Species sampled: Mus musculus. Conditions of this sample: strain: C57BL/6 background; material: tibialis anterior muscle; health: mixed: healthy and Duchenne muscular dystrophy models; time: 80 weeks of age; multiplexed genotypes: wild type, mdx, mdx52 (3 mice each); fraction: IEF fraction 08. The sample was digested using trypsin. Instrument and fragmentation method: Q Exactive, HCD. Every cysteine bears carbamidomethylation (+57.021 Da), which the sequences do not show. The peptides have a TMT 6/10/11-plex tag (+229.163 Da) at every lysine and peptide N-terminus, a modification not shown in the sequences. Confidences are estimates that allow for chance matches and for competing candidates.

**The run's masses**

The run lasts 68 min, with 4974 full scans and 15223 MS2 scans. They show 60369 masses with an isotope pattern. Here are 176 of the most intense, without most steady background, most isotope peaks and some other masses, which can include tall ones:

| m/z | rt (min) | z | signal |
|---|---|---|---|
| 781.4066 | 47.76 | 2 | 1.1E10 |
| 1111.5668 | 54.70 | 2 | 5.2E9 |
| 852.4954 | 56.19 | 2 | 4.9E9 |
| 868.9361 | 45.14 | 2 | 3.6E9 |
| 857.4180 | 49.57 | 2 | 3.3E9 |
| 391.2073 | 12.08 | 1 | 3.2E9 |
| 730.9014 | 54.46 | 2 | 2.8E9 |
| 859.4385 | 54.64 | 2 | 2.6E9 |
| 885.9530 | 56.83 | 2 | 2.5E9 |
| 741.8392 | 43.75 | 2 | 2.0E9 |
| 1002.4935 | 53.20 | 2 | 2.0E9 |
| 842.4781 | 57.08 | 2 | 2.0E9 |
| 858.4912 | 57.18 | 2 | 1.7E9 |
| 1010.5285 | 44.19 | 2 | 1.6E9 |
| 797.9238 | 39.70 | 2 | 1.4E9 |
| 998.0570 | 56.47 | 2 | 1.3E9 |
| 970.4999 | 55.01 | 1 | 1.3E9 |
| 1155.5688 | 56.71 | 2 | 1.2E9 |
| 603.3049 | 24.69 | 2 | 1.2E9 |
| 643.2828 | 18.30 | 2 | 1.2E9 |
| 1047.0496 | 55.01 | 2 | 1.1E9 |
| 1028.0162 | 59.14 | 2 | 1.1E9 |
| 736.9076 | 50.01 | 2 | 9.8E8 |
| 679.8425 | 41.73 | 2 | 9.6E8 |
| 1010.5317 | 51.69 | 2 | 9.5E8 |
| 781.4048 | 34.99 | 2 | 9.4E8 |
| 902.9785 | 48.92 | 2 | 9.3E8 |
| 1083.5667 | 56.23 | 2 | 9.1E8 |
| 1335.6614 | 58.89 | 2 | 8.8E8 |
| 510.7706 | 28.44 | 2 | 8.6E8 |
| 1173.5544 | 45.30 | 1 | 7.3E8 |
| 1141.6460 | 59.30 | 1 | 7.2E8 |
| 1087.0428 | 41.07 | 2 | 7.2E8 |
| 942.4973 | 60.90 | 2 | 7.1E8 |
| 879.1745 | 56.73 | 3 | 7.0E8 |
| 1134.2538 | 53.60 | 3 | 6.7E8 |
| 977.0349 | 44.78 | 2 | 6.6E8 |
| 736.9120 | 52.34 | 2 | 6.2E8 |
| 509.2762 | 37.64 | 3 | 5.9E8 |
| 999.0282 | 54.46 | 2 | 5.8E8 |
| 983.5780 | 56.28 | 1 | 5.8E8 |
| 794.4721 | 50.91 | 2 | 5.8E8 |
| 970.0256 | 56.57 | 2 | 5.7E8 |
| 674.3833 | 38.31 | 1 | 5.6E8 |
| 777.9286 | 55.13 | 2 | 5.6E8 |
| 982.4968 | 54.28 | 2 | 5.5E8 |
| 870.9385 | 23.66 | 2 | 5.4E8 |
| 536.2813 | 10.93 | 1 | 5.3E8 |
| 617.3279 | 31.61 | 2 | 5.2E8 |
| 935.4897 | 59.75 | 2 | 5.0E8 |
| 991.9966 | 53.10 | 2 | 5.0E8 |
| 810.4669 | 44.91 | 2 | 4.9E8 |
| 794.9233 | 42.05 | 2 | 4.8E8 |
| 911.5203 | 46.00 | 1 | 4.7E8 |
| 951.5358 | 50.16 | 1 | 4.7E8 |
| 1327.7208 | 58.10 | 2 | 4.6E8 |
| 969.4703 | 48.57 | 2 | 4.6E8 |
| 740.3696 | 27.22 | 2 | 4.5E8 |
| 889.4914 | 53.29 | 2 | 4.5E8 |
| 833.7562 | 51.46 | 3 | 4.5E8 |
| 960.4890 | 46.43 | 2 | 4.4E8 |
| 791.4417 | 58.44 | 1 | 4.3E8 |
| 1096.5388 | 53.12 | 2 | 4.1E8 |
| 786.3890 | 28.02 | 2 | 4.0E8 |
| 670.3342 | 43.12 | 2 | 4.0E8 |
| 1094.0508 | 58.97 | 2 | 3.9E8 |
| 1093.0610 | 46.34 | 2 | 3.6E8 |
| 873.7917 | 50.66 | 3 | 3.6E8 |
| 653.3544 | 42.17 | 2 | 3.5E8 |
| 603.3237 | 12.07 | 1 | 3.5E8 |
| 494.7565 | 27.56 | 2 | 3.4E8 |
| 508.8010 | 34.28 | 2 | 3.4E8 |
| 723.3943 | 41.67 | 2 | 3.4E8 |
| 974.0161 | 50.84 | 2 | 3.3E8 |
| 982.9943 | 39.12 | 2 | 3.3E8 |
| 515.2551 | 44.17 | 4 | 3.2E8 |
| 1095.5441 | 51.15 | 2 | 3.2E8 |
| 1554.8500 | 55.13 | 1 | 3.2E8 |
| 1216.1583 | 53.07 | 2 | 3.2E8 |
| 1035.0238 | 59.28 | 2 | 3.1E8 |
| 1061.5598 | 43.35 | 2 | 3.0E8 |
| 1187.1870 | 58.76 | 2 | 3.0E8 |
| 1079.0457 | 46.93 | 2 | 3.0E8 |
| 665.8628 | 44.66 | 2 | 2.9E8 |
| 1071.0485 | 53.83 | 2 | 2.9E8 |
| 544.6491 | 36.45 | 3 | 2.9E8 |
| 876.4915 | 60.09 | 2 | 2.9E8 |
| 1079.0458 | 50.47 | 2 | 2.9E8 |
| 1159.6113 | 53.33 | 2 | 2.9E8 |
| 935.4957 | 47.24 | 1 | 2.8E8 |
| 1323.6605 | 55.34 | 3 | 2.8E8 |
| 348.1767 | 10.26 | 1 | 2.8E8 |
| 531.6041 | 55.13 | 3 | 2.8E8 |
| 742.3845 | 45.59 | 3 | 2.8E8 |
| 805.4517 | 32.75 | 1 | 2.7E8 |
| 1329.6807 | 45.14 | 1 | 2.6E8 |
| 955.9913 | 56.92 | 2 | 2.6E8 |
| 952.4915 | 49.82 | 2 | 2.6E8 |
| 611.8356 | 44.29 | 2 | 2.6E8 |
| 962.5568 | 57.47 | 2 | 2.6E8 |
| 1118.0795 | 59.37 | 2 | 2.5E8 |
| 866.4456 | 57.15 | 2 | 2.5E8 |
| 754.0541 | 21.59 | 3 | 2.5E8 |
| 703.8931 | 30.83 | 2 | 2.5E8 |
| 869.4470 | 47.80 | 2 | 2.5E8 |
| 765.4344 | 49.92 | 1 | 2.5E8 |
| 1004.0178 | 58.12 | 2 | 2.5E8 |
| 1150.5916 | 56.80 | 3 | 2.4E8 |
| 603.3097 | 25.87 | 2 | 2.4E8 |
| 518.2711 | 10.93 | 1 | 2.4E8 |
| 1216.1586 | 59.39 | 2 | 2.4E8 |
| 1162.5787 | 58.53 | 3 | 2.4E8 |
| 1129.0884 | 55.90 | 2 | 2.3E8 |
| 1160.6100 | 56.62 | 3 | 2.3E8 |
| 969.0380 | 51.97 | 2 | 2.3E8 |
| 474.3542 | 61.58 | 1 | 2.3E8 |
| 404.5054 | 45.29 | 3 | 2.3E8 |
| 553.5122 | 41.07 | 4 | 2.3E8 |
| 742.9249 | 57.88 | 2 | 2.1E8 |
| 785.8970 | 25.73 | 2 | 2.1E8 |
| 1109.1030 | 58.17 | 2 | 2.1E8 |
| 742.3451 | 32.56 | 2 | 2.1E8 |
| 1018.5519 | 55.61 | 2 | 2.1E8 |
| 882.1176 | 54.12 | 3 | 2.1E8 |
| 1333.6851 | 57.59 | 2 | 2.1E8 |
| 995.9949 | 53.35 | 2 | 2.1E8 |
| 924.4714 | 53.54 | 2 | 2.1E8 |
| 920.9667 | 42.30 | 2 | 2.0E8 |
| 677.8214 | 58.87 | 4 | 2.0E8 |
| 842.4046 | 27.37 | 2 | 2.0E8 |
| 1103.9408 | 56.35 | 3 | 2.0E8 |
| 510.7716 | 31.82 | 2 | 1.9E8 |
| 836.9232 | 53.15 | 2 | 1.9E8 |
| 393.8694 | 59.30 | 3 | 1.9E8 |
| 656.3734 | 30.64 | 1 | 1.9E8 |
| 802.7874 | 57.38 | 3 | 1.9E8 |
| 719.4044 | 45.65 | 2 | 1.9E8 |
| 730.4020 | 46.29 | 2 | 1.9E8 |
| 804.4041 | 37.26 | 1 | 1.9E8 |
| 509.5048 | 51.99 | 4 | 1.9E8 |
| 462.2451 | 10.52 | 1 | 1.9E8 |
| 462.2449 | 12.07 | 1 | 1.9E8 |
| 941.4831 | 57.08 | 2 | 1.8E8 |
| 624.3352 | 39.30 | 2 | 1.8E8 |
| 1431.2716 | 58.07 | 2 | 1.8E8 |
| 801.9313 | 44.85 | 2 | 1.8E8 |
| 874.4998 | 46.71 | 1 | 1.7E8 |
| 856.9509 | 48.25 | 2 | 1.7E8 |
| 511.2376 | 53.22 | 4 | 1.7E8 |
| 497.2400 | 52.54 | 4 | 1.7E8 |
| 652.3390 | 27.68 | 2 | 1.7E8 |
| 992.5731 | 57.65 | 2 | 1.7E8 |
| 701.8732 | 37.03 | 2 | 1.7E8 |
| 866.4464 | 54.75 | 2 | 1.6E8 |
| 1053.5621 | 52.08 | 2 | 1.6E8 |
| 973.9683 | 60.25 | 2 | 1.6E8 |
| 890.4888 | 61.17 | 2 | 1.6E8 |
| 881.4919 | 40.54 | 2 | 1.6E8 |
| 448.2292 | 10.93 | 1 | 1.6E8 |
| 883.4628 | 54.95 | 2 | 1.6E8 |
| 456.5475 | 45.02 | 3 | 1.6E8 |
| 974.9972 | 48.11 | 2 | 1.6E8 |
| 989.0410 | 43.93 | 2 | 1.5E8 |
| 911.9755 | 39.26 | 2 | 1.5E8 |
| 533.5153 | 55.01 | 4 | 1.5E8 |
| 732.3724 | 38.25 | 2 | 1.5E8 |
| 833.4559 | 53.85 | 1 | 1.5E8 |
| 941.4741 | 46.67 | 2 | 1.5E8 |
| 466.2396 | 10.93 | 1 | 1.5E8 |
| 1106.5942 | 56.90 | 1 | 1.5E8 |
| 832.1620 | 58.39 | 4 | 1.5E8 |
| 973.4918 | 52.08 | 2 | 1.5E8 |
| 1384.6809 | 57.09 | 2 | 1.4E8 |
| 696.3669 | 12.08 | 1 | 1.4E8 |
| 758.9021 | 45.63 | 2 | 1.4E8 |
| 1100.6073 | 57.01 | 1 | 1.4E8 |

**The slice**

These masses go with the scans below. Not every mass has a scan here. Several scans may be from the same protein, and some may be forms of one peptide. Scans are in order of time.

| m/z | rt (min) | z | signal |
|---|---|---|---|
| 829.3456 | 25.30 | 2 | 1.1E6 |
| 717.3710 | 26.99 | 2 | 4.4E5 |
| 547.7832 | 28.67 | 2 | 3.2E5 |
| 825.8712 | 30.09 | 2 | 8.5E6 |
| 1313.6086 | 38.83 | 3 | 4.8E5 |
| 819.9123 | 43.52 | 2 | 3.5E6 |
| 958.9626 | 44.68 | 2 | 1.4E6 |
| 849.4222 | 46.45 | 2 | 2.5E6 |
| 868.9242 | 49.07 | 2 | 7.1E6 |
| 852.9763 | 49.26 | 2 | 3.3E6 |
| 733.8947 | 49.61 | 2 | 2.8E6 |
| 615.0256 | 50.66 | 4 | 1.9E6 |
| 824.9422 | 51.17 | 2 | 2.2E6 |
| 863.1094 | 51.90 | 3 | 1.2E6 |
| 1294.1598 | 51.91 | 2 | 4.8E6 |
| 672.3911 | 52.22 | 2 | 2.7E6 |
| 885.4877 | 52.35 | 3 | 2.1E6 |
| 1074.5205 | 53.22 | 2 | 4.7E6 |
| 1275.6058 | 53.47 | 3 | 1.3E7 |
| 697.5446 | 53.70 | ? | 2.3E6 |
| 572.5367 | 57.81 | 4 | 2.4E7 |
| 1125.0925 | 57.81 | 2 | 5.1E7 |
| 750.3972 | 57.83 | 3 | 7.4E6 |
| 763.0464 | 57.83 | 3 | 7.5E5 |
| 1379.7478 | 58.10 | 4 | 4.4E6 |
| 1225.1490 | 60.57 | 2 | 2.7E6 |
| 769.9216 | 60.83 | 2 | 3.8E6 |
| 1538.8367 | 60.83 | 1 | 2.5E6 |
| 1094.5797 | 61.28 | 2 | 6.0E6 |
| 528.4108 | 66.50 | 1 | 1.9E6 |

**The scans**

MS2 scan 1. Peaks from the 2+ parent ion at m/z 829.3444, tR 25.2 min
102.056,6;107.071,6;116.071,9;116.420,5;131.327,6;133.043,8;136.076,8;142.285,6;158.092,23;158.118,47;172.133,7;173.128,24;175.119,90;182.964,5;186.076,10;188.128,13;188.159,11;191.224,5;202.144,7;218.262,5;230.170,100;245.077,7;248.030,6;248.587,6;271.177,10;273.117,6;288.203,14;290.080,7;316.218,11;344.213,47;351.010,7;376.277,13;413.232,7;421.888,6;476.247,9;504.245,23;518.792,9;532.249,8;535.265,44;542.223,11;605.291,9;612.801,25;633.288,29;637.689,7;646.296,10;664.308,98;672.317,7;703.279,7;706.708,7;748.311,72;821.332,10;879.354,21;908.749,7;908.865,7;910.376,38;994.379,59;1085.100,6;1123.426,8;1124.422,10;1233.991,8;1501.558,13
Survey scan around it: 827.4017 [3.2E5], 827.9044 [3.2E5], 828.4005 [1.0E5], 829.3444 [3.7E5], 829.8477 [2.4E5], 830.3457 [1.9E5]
Candidate: NCEDMDECSIR
Confidence in the match: 0.99
Source protein: Fibrillin-1 (Fbn1, Q61554)
Labelled peaks: 175.119 = y1, 288.203 = y2, 535.265 = y4, 664.308 = y5, 910.376 = y7, 344.213 = b1, 504.245 = b2, 633.288 = b3, 748.311 = b4, 879.354 = b5, 994.379 = b6, 1123.426 = b7, 158.092 = y1-NH3, 271.177 = y2-NH3, 646.296 = y5-H2O, 316.218 = a1, 476.247 = a2, 605.291 = a3, 245.077 = int. ED, 290.080 = int. CE, 102.056 = imm(E), 133.043 = imm(C(cam)), 230.170 = cleaved tag, 1124.422 = b7 isotope

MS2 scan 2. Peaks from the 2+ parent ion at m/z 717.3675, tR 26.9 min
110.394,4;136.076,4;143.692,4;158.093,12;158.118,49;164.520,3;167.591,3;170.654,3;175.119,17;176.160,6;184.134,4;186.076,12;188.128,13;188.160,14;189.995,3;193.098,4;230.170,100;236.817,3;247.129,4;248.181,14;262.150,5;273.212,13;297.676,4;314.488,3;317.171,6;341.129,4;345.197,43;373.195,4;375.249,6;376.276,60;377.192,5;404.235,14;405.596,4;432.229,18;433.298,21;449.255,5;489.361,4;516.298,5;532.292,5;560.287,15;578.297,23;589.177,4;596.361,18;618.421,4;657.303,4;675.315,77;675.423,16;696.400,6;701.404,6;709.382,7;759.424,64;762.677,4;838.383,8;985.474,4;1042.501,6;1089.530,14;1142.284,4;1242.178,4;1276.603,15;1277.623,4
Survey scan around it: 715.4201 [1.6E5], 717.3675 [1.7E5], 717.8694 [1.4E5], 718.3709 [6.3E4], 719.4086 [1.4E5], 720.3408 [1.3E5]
Candidate: DSQN[+0.9840]YYGK
Confidence in the match: 0.99
Source protein: Choline transporter-like protein 2 (Slc44a2, Q8BY89)
Labelled peaks: 376.276 = y1, 433.298 = y2, 596.361 = y3, 759.424 = y4, 345.197 = b1, 432.229 = b2, 560.287 = b3, 675.315 = b4, 838.383 = b5, 657.303 = b4-H2O, 404.235 = a2, 532.292 = a3, 136.076 = imm(Y), 230.170 = cleaved tag

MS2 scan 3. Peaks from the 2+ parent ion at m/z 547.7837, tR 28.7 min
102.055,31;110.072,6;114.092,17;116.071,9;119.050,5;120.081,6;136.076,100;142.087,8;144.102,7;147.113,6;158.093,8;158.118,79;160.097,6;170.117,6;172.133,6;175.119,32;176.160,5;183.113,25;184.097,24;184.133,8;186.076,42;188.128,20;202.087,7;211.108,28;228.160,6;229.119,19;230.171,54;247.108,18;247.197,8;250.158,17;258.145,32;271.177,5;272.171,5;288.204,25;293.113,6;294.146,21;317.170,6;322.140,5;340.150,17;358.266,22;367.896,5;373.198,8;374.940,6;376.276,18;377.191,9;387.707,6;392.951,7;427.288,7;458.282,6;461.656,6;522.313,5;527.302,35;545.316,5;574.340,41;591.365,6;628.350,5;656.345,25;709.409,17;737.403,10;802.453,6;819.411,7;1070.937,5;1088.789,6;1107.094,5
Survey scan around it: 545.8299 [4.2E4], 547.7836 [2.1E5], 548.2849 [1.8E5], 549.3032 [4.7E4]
Candidate: no peptide assigned

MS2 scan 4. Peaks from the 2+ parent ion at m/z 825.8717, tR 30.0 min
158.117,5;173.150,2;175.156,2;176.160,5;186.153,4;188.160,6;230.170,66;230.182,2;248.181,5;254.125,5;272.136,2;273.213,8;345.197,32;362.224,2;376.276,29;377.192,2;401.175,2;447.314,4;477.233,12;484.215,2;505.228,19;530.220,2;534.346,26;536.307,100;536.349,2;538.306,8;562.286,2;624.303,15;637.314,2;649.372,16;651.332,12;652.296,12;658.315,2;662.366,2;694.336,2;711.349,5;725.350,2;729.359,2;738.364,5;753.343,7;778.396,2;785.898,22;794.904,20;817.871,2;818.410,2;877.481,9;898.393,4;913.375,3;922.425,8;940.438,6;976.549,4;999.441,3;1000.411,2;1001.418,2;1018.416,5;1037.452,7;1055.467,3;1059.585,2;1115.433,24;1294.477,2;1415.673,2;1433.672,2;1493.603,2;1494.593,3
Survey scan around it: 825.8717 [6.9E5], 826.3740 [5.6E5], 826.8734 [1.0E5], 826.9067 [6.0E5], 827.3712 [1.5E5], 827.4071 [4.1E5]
Candidate: DCFTCSN[+0.9840]CK
Confidence in the match: 0.99
Source protein: Four and a half LIM domains protein 1 (Fhl1, P97447)
Labelled peaks: 376.276 = y1, 536.307 = y2, 651.332 = y3, 738.364 = y4, 898.393 = y5, 999.441 = y6, 345.197 = b1, 505.228 = b2, 652.296 = b3, 753.343 = b4, 913.375 = b5, 1000.411 = b6, 1115.433 = b7, 477.233 = a2, 624.303 = a3, 725.350 = a4, 230.170 = cleaved tag, 1001.418 = b6 isotope

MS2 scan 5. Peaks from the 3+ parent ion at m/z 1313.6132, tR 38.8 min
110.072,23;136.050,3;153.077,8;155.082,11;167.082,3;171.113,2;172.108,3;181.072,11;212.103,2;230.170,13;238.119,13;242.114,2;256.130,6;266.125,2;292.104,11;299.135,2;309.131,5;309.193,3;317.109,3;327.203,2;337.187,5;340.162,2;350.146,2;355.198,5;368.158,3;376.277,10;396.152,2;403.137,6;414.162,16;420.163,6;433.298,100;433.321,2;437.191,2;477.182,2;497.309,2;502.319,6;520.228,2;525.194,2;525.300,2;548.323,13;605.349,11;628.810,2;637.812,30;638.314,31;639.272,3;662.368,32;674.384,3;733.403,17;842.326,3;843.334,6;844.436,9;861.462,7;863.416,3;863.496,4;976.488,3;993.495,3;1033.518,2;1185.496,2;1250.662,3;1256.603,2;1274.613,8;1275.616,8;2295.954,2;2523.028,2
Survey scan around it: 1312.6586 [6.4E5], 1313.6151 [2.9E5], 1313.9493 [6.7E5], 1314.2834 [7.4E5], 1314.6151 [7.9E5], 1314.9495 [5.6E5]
Candidate: unassigned

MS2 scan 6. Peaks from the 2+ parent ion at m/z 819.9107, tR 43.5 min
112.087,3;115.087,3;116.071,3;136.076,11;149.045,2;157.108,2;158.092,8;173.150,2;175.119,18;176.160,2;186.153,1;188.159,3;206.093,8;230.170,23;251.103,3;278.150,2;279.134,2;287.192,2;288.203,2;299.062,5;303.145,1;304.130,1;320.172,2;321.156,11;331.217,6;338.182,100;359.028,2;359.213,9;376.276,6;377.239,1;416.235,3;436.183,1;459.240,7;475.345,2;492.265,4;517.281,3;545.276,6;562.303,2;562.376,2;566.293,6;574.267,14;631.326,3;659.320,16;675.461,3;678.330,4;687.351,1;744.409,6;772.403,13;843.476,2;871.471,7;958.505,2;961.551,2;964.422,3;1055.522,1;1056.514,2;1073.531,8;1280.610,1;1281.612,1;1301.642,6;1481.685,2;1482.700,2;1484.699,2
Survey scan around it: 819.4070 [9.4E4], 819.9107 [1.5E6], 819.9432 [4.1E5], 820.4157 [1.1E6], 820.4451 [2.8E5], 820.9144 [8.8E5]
Candidate: EGQ[+0.9840]NLVSDIDYR
Confidence in the match: 0.90
Could also be: EGQN[+0.9840]LVSDIDYR (0.05)
These differ only in where the modification sits.
Source protein: Nebulin (Neb, A0A571BF58)
Labelled peaks for the first candidate: 175.119 = y1, 338.182 = y2, 566.293 = y4, 1280.610 = y11, 359.213 = b1, 416.235 = b2, 545.276 = b3, 659.320 = b4, 772.403 = b5, 871.471 = b6, 958.505 = b7, 1073.531 = b8, 1301.642 = b10, 157.108 = y1-H2O, 158.092 = y1-NH3, 320.172 = y2-H2O, 321.156 = y2-NH3, 436.183 = y3-NH3, 1055.522 = b8-H2O, 1056.514 = b8-NH3, 331.217 = a1, 517.281 = a3, 631.326 = a4, 744.409 = a5, 843.476 = a6, 112.087 = imm(R-NH3), 136.076 = imm(Y), 230.170 = cleaved tag, 1281.612 = y11 isotope

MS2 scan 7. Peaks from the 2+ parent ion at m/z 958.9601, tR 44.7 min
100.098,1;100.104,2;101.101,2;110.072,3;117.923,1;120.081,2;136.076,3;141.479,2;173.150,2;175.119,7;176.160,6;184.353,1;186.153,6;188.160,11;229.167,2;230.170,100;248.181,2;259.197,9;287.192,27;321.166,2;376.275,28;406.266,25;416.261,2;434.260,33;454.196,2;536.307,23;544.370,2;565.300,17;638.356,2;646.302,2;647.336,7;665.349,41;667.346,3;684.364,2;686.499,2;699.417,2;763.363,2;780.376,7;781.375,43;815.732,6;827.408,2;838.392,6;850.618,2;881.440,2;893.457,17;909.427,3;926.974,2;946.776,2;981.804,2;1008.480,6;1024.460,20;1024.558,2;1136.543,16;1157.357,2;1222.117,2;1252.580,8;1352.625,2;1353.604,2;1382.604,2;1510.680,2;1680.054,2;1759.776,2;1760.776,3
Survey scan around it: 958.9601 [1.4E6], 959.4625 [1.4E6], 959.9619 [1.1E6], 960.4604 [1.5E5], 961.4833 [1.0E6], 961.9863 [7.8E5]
Candidate: GFMTN[+0.9840]GADIDECK
Confidence in the match: 0.99
Source protein: Fibrillin-1 (Fbn1, Q61554)
Labelled peaks: 376.275 = y1, 536.307 = y2, 665.349 = y3, 780.376 = y4, 893.457 = y5, 1008.480 = y6, 1136.543 = y8, 1352.625 = y10, 287.192 = b1, 434.260 = b2, 565.300 = b3, 781.375 = b5, 838.392 = b6, 909.427 = b7, 1024.460 = b8, 1252.580 = b10, 647.336 = y3-H2O, 763.363 = b5-H2O, 259.197 = a1, 406.266 = a2, 881.440 = a7, 120.081 = imm(F), 230.170 = cleaved tag

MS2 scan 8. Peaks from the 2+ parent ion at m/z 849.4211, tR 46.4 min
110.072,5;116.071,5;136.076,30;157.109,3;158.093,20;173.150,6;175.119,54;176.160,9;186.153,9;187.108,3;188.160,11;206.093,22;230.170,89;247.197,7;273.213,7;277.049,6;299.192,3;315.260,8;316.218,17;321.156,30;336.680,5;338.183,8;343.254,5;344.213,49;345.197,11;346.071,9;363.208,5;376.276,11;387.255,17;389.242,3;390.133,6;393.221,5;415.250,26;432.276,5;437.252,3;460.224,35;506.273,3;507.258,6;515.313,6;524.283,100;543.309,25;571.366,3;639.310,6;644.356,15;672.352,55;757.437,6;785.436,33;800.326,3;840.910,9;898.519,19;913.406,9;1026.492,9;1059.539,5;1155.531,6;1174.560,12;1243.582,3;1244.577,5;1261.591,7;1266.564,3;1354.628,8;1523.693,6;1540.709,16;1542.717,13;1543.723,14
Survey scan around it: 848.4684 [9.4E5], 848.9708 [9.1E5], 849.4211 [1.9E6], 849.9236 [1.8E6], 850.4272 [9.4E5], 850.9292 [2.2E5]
Candidate: unknown

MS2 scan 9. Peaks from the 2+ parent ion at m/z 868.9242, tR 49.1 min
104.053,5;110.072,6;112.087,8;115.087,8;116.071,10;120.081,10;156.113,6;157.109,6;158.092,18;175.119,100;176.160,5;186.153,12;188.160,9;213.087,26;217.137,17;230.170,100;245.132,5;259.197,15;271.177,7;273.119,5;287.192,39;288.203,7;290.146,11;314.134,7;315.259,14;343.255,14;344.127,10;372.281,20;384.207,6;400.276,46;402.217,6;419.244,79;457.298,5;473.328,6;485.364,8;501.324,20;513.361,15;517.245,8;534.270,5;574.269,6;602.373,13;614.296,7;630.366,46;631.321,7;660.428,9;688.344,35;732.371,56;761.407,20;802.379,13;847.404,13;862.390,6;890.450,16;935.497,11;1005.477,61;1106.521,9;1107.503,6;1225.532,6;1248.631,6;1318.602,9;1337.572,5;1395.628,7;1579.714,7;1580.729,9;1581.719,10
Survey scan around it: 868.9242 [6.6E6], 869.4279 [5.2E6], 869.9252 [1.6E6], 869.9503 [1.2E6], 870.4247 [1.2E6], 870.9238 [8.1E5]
Candidate: GLTEMEDTPDMLR
Confidence in the match: 0.99
Source protein: Nebulin (Neb, A0A571BF58)
Labelled peaks: 175.119 = y1, 288.203 = y2, 419.244 = y3, 534.270 = y4, 631.321 = y5, 732.371 = y6, 847.404 = y7, 1337.572 = y11, 287.192 = b1, 400.276 = b2, 501.324 = b3, 630.366 = b4, 761.407 = b5, 890.450 = b6, 1005.477 = b7, 1106.521 = b8, 1318.602 = b10, 157.109 = y1-H2O, 158.092 = y1-NH3, 271.177 = y2-NH3, 402.217 = y3-NH3, 517.245 = y4-NH3, 614.296 = y5-NH3, 259.197 = a1, 372.281 = a2, 473.328 = a3, 602.373 = a4, 213.087 = int. PD, 217.137 = int. ML-CO, 245.132 = int. ML, 314.134 = int. DTP, 344.127 = int. PDM, 104.053 = imm(M), 112.087 = imm(R-NH3), 230.170 = cleaved tag
Apparently also in the isolation window: IGIFSENEEVTDR [z=2] - 290.146 = y2, 513.361 = b3, 660.428 = b4, 862.390 = y7, 1225.532 = y10, 1248.631 = b9

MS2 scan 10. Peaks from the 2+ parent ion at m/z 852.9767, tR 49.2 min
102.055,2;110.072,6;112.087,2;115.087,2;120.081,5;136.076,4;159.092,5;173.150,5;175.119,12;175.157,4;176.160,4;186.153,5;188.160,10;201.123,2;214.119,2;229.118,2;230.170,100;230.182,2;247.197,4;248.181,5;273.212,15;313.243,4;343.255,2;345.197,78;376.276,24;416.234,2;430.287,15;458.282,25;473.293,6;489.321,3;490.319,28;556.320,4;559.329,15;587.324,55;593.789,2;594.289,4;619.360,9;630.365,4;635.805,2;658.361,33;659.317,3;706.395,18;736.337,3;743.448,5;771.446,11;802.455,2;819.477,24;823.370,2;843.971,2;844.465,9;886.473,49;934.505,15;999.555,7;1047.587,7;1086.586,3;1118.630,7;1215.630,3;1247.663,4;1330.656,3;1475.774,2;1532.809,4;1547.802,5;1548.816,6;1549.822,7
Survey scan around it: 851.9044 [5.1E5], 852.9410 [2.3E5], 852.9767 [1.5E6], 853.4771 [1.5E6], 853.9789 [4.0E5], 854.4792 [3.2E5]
Candidate: DLEALDLSENK
Confidence in the match: 0.99
Source protein: Tubulin-specific chaperone E (Tbce, Q8CIV8)
Labelled peaks: 376.276 = y1, 490.319 = y2, 619.360 = y3, 706.395 = y4, 819.477 = y5, 934.505 = y6, 1047.587 = y7, 1118.630 = y8, 1247.663 = y9, 345.197 = b1, 458.282 = b2, 587.324 = b3, 658.361 = b4, 771.446 = b5, 886.473 = b6, 999.555 = b7, 1086.586 = b8, 1215.630 = b9, 473.293 = y2-NH3, 802.455 = y5-NH3, 430.287 = a2, 559.329 = a3, 630.365 = a4, 743.448 = a5, 843.971 = precursor-H2O++, 844.465 = precursor-NH3++, 201.123 = int. LS, 229.118 = int. LD, 102.055 = imm(E), 230.170 = cleaved tag

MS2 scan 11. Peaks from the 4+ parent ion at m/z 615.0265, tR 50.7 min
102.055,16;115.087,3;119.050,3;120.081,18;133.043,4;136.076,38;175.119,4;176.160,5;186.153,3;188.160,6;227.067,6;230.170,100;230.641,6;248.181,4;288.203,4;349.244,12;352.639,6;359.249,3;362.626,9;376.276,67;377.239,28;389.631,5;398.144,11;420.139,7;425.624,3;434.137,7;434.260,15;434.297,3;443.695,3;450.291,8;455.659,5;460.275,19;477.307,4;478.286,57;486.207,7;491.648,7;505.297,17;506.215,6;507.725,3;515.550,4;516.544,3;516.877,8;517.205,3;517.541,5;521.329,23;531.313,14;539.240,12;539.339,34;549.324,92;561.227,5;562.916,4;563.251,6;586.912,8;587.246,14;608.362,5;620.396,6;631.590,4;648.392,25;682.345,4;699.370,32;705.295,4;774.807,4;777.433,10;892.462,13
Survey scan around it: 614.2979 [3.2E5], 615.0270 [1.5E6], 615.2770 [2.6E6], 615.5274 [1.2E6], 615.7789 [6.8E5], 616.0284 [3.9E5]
Candidate: FTAVEDQYYCVDCYK + a calcium ion in place of two protons (+37.947 Da) (site open)
Confidence in the match: 0.90
Source protein: Four and a half LIM domains protein 1 (Fhl1, P97447)
Labelled peaks: 376.276 = y1, 539.339 = y2, 699.370 = y3, 377.239 = b1, 478.286 = b2, 549.324 = b3, 648.392 = b4, 777.433 = b5, 892.462 = b6, 359.249 = y1-NH3, 682.345 = y3-NH3, 774.807 = y9-NH3++, 460.275 = b2-H2O, 531.313 = b3-H2O, 349.244 = a1, 450.291 = a2, 521.329 = a3, 620.396 = a4, 102.055 = imm(E), 120.081 = imm(F), 133.043 = imm(C(cam)), 136.076 = imm(Y), 230.170 = cleaved tag

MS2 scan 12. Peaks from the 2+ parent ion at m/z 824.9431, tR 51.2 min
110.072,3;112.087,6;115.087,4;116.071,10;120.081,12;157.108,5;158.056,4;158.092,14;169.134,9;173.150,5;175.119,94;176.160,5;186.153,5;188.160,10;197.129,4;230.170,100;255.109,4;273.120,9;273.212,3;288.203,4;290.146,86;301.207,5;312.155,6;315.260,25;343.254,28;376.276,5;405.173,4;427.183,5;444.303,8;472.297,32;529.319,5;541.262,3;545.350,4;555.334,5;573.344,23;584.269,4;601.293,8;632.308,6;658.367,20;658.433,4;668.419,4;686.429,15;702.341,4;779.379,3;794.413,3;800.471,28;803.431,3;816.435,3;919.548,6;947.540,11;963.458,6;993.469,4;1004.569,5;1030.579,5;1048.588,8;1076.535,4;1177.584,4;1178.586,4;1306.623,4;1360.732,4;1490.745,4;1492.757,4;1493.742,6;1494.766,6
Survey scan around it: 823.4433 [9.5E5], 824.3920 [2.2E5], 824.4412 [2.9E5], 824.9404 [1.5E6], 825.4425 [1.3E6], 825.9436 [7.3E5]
Candidate: IETLNFTPVDDR
Confidence in the match: 0.99
Source protein: Nebulin (Neb, A0A571BF58)
Labelled peaks: 175.119 = y1, 290.146 = y2, 405.173 = y3, 601.293 = y5, 702.341 = y6, 963.458 = y8, 1076.535 = y9, 1177.584 = y10, 1306.623 = y11, 343.254 = b1, 472.297 = b2, 573.344 = b3, 686.429 = b4, 800.471 = b5, 947.540 = b6, 1048.588 = b7, 157.108 = y1-H2O, 158.092 = y1-NH3, 273.120 = y2-NH3, 584.269 = y5-NH3, 555.334 = b3-H2O, 668.419 = b4-H2O, 1030.579 = b7-H2O, 315.260 = a1, 444.303 = a2, 545.350 = a3, 658.433 = a4, 919.548 = a6, 816.435 = precursor-NH3++, 169.134 = int. PV-CO, 197.129 = int. PV, 312.155 = int. PVD, 427.183 = int. PVDD, 112.087 = imm(R-NH3), 120.081 = imm(F), 230.170 = cleaved tag, 1178.586 = y10 isotope

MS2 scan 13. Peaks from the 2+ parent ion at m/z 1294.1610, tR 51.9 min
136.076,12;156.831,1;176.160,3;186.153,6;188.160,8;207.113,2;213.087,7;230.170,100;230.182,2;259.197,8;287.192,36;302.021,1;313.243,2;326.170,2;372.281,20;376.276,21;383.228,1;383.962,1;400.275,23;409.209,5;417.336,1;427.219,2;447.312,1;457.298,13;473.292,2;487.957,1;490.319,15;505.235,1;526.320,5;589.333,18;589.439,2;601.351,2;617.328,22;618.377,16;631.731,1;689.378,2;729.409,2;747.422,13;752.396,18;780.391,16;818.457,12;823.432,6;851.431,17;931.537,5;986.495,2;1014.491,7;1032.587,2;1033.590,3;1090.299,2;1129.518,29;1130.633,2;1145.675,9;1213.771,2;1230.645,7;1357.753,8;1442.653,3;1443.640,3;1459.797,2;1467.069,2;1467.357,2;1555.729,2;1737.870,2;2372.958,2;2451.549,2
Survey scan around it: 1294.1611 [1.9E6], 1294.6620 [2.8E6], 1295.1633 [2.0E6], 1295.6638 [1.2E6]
Candidate: GIGCYAYDTPDLTLAEQNK
Confidence in the match: 0.99
Source protein: Nebulin (Neb, A0A571BF58)
Labelled peaks: 376.276 = y1, 490.319 = y2, 618.377 = y3, 747.422 = y4, 818.457 = y5, 931.537 = y6, 1032.587 = y7, 1145.675 = y8, 1357.753 = y10, 287.192 = b1, 400.275 = b2, 457.298 = b3, 617.328 = b4, 780.391 = b5, 851.431 = b6, 1014.491 = b7, 1129.518 = b8, 1442.653 = b11, 1555.729 = b12, 473.292 = y2-NH3, 601.351 = y3-NH3, 729.409 = y4-H2O, 259.197 = a1, 372.281 = a2, 589.333 = a4, 752.396 = a5, 823.432 = a6, 986.495 = a7, 213.087 = int. PD, 326.170 = int. PDL, 427.219 = int. TPDL, 136.076 = imm(Y), 230.170 = cleaved tag

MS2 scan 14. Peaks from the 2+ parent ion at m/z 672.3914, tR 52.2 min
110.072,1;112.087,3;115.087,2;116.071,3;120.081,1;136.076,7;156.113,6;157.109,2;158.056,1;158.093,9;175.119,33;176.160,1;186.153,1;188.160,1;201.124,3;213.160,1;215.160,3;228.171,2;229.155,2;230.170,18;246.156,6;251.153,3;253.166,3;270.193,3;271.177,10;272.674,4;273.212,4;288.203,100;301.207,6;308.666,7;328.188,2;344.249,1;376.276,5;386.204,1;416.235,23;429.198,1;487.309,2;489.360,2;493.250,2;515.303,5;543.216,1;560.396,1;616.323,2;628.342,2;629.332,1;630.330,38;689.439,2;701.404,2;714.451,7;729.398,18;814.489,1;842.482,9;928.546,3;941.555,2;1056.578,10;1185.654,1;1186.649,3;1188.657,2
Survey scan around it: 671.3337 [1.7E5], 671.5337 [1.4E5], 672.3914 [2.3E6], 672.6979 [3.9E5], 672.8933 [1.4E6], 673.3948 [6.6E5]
Candidate: ADVDVIVDLR
Confidence in the match: 0.99
Source protein: Trafficking protein particle complex 8 (Trappc8, A0A286YCX6)
Labelled peaks: 175.119 = y1, 288.203 = y2, 714.451 = y6, 928.546 = y8, 301.207 = b1, 416.235 = b2, 515.303 = b3, 630.330 = b4, 729.398 = b5, 842.482 = b6, 941.555 = b7, 1056.578 = b8, 157.109 = y1-H2O, 158.093 = y1-NH3, 270.193 = y2-H2O, 271.177 = y2-NH3, 386.204 = y3-NH3, 273.212 = a1, 487.309 = a3, 701.404 = a5, 814.489 = a6, 213.160 = int. VI, 328.188 = int. DVI, 429.198 = int. DVDV, 112.087 = imm(R-NH3), 230.170 = cleaved tag

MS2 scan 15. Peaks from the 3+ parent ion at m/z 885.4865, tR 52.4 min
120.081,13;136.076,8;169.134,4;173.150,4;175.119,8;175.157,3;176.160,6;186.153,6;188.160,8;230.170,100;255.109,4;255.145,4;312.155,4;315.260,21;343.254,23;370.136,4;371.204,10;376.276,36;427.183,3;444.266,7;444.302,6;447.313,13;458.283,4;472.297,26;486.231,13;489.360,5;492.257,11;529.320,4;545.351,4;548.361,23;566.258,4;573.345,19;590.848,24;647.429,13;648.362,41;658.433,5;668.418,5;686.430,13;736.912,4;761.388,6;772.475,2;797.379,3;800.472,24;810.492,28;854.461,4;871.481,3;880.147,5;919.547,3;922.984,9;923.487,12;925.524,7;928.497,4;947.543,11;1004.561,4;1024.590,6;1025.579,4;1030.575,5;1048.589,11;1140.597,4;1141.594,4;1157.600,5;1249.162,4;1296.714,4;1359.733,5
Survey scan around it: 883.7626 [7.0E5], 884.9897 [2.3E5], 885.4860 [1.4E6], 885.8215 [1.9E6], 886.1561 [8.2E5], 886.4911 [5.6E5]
Against scan 12, this peptide measures about 1005.57 Da heavier. The peaks in common include scan 12's b1, b2, b3, b4, b5, b6 and b7.
Candidate: IETLNFTPVDDRVDYVTAK
Confidence in the match: 0.99
Source protein: Nebulin (Neb, A0A571BF58)
Labelled peaks: 376.276 = y1, 447.313 = y2, 548.361 = y3, 647.429 = y4, 810.492 = y5, 925.524 = y6, 1024.590 = y7, 590.848 = y8++, 648.362 = y9++, 854.461 = y13++, 343.254 = b1, 472.297 = b2, 573.345 = b3, 686.430 = b4, 800.472 = b5, 947.543 = b6, 1048.589 = b7, 1359.733 = b10, 922.984 = b14++, 668.418 = b4-H2O, 1030.575 = b7-H2O, 315.260 = a1, 444.302 = a2, 545.351 = a3, 658.433 = a4, 772.475 = a5, 919.547 = a6, 312.155 = int. PVD, 371.204 = int. DRV, 427.183 = int. PVDD, 486.231 = int. VDDR, 120.081 = imm(F), 136.076 = imm(Y), 230.170 = cleaved tag, 923.487 = b14++ isotope

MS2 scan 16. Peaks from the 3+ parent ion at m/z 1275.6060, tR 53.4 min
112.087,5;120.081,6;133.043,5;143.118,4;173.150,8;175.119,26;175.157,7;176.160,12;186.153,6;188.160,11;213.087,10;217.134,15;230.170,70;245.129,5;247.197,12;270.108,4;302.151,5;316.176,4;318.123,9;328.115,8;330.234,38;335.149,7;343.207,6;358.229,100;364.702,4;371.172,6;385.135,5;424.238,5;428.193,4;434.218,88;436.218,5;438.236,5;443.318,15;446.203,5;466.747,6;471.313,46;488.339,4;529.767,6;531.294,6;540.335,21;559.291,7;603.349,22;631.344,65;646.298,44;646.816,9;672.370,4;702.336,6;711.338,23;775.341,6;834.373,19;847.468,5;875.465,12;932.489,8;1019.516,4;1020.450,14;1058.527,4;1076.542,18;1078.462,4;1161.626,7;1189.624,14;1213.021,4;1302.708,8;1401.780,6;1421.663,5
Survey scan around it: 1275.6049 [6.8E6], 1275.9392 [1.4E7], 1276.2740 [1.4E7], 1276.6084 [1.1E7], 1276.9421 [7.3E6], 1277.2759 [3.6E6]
Candidate: QICPFGSGIIVGPDDSAVDMDECKEPDVCR
Confidence in the match: 0.99
Source protein: Fibrillin-1 (Fbn1, Q61554)
Labelled peaks: 175.119 = y1, 335.149 = y2, 434.218 = y3, 646.298 = y5, 775.341 = y6, 646.816 = y8++, 1421.663 = y9, 711.338 = y9++, 834.373 = y11++, 1020.450 = y15++, 358.229 = b1, 471.313 = b2, 631.344 = b3, 875.465 = b5, 932.489 = b6, 1019.516 = b7, 1076.542 = b8, 1189.624 = b9, 1302.708 = b10, 1401.780 = b11, 318.123 = y2-NH3, 702.336 = y9-H2O++, 1058.527 = b8-H2O, 330.234 = a1, 443.318 = a2, 603.349 = a3, 847.468 = a5, 1161.626 = a9, 213.087 = int. PD, 217.134 = int. PF-CO, 245.129 = int. PF, 270.108 = int. GPD, 302.151 = int. PFG, 328.115 = int. PDD, 371.172 = int. ICP, 385.135 = int. GPDD, 446.203 = int. PFGSG, 559.291 = int. PFGSGI, 112.087 = imm(R-NH3), 120.081 = imm(F), 133.043 = imm(C(cam)), 230.170 = cleaved tag

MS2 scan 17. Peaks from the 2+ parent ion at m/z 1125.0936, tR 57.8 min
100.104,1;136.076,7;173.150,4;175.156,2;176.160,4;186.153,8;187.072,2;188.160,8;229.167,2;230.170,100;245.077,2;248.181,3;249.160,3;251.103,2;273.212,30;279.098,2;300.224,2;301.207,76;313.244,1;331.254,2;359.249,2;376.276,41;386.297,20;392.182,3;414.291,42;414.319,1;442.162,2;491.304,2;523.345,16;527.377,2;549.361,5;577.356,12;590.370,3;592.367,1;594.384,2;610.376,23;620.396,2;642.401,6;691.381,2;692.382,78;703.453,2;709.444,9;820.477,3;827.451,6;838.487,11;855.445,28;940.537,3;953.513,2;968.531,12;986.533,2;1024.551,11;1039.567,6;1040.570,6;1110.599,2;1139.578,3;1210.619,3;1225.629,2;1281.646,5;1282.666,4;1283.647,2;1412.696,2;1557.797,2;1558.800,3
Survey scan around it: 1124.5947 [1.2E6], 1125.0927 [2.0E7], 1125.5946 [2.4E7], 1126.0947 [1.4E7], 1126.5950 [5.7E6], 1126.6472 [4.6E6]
Candidate: AIYDYIAADADEVSFK
Confidence in the match: 0.99
Source protein: Nebulin (Neb, A0A571BF58)
Labelled peaks: 376.276 = y1, 523.345 = y2, 610.376 = y3, 709.444 = y4, 838.487 = y5, 953.513 = y6, 1024.551 = y7, 1139.578 = y8, 1210.619 = y9, 1281.646 = y10, 1557.797 = y12, 301.207 = b1, 414.291 = b2, 577.356 = b3, 692.382 = b4, 855.445 = b5, 968.531 = b6, 1039.567 = b7, 1110.599 = b8, 1225.629 = b9, 359.249 = y1-NH3, 592.367 = y3-H2O, 820.477 = y5-H2O, 273.212 = a1, 386.297 = a2, 549.361 = a3, 827.451 = a5, 940.537 = a6, 187.072 = int. AD, 245.077 = int. DE, 251.103 = int. YD-CO, 279.098 = int. YD, 392.182 = int. IYD, 442.162 = int. YDY, 136.076 = imm(Y), 230.170 = cleaved tag, 1040.570 = b7 isotope, 1558.800 = y12 isotope

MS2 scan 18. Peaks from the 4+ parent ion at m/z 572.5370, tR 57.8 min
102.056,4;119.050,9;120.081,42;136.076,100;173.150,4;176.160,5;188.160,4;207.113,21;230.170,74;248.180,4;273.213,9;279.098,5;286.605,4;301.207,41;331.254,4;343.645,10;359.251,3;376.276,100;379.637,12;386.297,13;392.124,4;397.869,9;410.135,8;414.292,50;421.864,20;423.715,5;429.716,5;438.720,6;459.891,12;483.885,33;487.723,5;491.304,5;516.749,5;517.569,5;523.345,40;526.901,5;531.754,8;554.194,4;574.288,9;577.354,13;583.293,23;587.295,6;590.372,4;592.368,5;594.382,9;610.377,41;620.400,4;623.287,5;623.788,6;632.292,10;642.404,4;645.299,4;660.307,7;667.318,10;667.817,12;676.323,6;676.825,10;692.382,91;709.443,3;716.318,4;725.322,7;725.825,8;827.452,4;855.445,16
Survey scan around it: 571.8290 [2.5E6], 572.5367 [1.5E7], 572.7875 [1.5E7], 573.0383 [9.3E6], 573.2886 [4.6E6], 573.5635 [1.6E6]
Compared with scan 17, the neutral mass is about 37.95 Da heavier. Recurring here: scan 17's b2, b3, b4, b5, y1, y2, y3 and y4.
Candidate: AIYDYIAADADEVSFK and a calcium ion in place of two protons (+37.947 Da), position not fixed by the fragments
Confidence in the match: 0.90
Source protein: Nebulin (Neb, A0A571BF58)
Labelled peaks: 376.276 = y1, 523.345 = y2, 610.377 = y3, 709.443 = y4, 438.720 = y5++, 531.754 = y7++, 660.307 = y10++, 301.207 = b1, 414.292 = b2, 577.354 = b3, 692.382 = b4, 855.445 = b5, 359.251 = y1-NH3, 592.368 = y3-H2O, 429.716 = y5-H2O++, 487.723 = y6-NH3++, 273.213 = a1, 386.297 = a2, 827.452 = a5, 279.098 = int. YD, 120.081 = imm(F), 136.076 = imm(Y), 230.170 = cleaved tag

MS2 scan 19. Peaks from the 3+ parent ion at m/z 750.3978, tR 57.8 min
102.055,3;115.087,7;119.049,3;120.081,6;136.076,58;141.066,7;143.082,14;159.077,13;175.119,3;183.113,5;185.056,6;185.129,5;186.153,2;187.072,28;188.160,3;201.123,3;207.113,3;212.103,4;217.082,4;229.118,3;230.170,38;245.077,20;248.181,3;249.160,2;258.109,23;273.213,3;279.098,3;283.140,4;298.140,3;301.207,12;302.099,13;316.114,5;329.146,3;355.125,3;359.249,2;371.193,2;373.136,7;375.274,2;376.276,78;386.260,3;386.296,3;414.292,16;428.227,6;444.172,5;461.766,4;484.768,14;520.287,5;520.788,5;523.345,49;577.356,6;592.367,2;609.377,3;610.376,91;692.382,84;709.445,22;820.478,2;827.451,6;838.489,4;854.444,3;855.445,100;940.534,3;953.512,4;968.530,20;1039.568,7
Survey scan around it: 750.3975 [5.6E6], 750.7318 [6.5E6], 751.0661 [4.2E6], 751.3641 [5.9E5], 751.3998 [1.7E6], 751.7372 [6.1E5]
Same neutral mass as scan 17, in a different charge state and at about the same time. The peaks in common include scan 17's b6, b7, y1, y2, y3, y4, y5 and y6.
Candidate: AIYDYIAADADEVSFK
Confidence in the match: 0.99
Source protein: Nebulin (Neb, A0A571BF58)
Labelled peaks: 376.276 = y1, 523.345 = y2, 610.376 = y3, 709.445 = y4, 838.489 = y5, 953.512 = y6, 301.207 = b1, 414.292 = b2, 577.356 = b3, 692.382 = b4, 855.445 = b5, 968.530 = b6, 1039.568 = b7, 359.249 = y1-NH3, 592.367 = y3-H2O, 820.478 = y5-H2O, 273.213 = a1, 386.296 = a2, 827.451 = a5, 940.534 = a6, 115.087 = int. AA-CO, 143.082 = int. AA, 159.077 = int. AD-CO, 185.129 = int. IA, 187.072 = int. AD, 201.123 = int. EV-CO, 217.082 = int. DE-CO, 229.118 = int. EV, 245.077 = int. DE, 258.109 = int. AAD, 279.098 = int. YD, 302.099 = int. DAD, 316.114 = int. ADE, 329.146 = int. AADA, 371.193 = int. IAAD, 373.136 = int. ADAD, 102.055 = imm(E), 120.081 = imm(F), 136.076 = imm(Y), 230.170 = cleaved tag

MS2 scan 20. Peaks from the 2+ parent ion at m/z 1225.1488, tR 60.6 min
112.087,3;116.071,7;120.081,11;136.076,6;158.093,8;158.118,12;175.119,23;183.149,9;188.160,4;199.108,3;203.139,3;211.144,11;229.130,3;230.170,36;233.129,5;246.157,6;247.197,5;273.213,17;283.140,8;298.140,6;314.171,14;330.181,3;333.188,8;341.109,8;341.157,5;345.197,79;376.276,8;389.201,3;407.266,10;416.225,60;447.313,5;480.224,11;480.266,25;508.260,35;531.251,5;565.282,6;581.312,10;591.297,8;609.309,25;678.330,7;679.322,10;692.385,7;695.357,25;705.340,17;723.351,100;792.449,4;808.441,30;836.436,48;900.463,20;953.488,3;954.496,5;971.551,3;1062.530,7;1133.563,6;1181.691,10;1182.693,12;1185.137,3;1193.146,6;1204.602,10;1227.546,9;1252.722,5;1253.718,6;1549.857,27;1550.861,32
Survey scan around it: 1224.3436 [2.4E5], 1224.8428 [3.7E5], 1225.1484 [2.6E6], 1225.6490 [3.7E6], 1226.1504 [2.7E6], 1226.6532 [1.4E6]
Candidate: DYTNLPEAAPLLTILDM[+15.9949]SAR
Confidence in the match: 0.99
Source protein: Nucleoredoxin (Nxn, P97346)
Labelled peaks: 175.119 = y1, 246.157 = y2, 333.188 = y3, 480.224 = y4, 345.197 = b1, 508.260 = b2, 609.309 = b3, 723.351 = b4, 836.436 = b5, 1062.530 = b7, 1133.563 = b8, 1204.602 = b9, 158.093 = y1-NH3, 229.130 = y2-NH3, 416.225 = y4-CH4SO, 531.251 = y5-CH4SO, 971.551 = y9-CH4SO, 1181.691 = y11-CH4SO, 1252.722 = y12-CH4SO, 1549.857 = y15-CH4SO, 591.297 = b3-H2O, 705.340 = b4-H2O, 480.266 = a2, 581.312 = a3, 695.357 = a4, 808.441 = a5, 1193.146 = precursor-CH4SO++, 183.149 = int. LP-CO, 211.144 = int. LP, 298.140 = int. PEA, 112.087 = imm(R-NH3), 136.076 = imm(Y), 230.170 = cleaved tag, 1182.693 = y11-CH4SO isotope, 1253.718 = y12-CH4SO isotope, 1550.861 = y15-CH4SO isotope

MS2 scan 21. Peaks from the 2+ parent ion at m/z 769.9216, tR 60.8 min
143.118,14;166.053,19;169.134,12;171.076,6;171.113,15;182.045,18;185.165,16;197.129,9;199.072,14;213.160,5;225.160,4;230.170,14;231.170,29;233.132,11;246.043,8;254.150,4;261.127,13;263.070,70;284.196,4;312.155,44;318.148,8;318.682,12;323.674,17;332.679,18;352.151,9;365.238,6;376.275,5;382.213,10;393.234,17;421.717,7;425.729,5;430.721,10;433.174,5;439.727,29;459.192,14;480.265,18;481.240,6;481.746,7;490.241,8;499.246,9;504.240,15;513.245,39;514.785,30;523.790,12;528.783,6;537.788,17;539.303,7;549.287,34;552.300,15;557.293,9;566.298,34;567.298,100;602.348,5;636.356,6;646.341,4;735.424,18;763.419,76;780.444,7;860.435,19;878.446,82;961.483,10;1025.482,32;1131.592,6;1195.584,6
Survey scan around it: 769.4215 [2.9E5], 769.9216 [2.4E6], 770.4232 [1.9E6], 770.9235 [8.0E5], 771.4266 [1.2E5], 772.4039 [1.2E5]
Candidate: YSSPVDM[+15.9949]LGIVL
Confidence in the match: 0.99
Source protein: Nebulin (Neb, A0A571BF58)
Labelled peaks: 231.170 = y2, 393.234 = b1, 480.265 = b2, 567.298 = b3, 763.419 = b5, 878.446 = b6, 1025.482 = b7, 1195.584 = b9, 213.160 = y2-H2O, 549.287 = b3-H2O, 646.341 = b4-H2O, 860.435 = b6-H2O, 961.483 = b7-CH4SO, 1131.592 = b9-CH4SO, 365.238 = a1, 539.303 = a3, 735.424 = a5, 284.196 = int. LGI, 312.155 = int. PVD, 318.148 = int. M[+15.9949]LG, 433.174 = int. DM[+15.9949]LG, 459.192 = int. PVDM[+15.9949], 230.170 = cleaved tag

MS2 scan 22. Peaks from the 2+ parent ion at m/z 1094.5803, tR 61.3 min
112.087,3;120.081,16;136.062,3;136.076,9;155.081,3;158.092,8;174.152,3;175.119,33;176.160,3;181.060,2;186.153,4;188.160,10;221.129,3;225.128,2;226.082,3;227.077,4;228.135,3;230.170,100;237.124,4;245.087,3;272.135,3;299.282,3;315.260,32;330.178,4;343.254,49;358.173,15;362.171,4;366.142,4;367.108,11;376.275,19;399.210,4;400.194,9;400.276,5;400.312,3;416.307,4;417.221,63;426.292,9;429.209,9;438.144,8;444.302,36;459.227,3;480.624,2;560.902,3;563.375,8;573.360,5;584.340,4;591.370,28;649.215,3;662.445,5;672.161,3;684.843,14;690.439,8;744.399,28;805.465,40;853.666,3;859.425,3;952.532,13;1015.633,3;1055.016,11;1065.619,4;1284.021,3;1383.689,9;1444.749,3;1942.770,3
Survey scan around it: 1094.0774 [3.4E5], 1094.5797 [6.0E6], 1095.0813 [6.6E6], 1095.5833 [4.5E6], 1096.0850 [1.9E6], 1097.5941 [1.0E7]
Candidate: LTFVDFLTYDVLDQNR
Confidence in the match: 0.99
Source protein: Glutathione S-transferase Mu 5 (Gstm5, P48774)
Labelled peaks: 175.119 = y1, 417.221 = y3, 744.399 = y6, 859.425 = y7, 1383.689 = y11, 343.254 = b1, 444.302 = b2, 591.370 = b3, 690.439 = b4, 805.465 = b5, 952.532 = b6, 1065.619 = b7, 1444.749 = b10, 158.092 = y1-NH3, 272.135 = y2-NH3, 399.210 = y3-H2O, 400.194 = y3-NH3, 426.292 = b2-H2O, 573.360 = b3-H2O, 315.260 = a1, 416.307 = a2, 563.375 = a3, 662.445 = a4, 362.171 = int. FVD, 112.087 = imm(R-NH3), 120.081 = imm(F), 136.076 = imm(Y), 230.170 = cleaved tag

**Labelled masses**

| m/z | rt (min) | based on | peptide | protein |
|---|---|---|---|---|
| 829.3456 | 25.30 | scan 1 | NCEDMDECSIR | Fbn1 |
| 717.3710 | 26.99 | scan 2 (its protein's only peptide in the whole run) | DSQN[+0.9840]YYGK | Slc44a2 (rests on one peptide) |
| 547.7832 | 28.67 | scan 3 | unassigned | - |
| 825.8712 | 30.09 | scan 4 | DCFTCSN[+0.9840]CK | Fhl1 |
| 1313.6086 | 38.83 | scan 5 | unassigned | - |
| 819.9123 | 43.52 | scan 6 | EGQ[+0.9840]NLVSDIDYR (site uncertain) | Neb |
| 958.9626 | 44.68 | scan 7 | GFMTN[+0.9840]GADIDECK | Fbn1 |
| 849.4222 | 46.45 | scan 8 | unassigned | - |
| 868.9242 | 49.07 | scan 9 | GLTEMEDTPDMLR | Neb |
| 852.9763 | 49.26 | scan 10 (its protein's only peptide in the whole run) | DLEALDLSENK | Tbce (rests on one peptide) |
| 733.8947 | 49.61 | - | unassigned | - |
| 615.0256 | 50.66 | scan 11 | FTAVEDQYYCVDCYK plus a calcium ion in place of two protons (+37.947 Da), site not determined | Fhl1 |
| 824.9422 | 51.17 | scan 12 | IETLNFTPVDDR | Neb |
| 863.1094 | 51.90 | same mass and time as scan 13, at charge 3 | GIGCYAYDTPDLTLAEQNK | Neb |
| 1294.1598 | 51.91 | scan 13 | GIGCYAYDTPDLTLAEQNK | Neb |
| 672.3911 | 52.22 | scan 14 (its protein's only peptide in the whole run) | ADVDVIVDLR | Trappc8 (rests on one peptide) |
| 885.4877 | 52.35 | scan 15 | IETLNFTPVDDRVDYVTAK | Neb |
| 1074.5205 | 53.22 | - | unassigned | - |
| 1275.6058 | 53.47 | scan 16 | QICPFGSGIIVGPDDSAVDMDECKEPDVCR | Fbn1 |
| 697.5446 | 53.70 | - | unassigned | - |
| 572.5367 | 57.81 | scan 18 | AIYDYIAADADEVSFK with a calcium ion in place of two protons (+37.947 Da); the site is not settled | Neb |
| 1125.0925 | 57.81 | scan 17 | AIYDYIAADADEVSFK | Neb |
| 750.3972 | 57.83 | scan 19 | AIYDYIAADADEVSFK | Neb |
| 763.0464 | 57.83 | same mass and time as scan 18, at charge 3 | AIYDYIAADADEVSFK with a calcium ion in place of two protons (+37.947 Da) (unlocalised) | Neb |
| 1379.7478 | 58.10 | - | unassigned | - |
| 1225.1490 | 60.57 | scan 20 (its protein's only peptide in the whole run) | DYTNLPEAAPLLTILDM[+15.9949]SAR | Nxn (rests on one peptide) |
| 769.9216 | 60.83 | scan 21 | YSSPVDM[+15.9949]LGIVL | Neb |
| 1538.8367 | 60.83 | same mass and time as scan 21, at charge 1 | YSSPVDM[+15.9949]LGIVL | Neb |
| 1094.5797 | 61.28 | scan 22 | LTFVDFLTYDVLDQNR | Gstm5 |
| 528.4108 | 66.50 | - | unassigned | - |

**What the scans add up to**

- Scans 1, 7 and 16: 3 peptides of Fibrillin-1 (Fbn1, Q61554). These scans cover residues 571-581, 2111-2140 and 2397-2409 of its 2873 residues.
- Scans 4 and 11: 2 peptides of Four and a half LIM domains protein 1 (Fhl1, P97447). These scans cover residues 125-133 and 200-214 of its 280 residues.
- Scans 6, 9, 12, 13, 15, 17, 18, 19 and 21: 7 peptides of Nebulin (Neb, A0A571BF58). These scans cover residues 3567-3578, 4875-4893, 5037-5048, 6069-6087, 6745-6757 and 7471-7486 of its 7523 residues.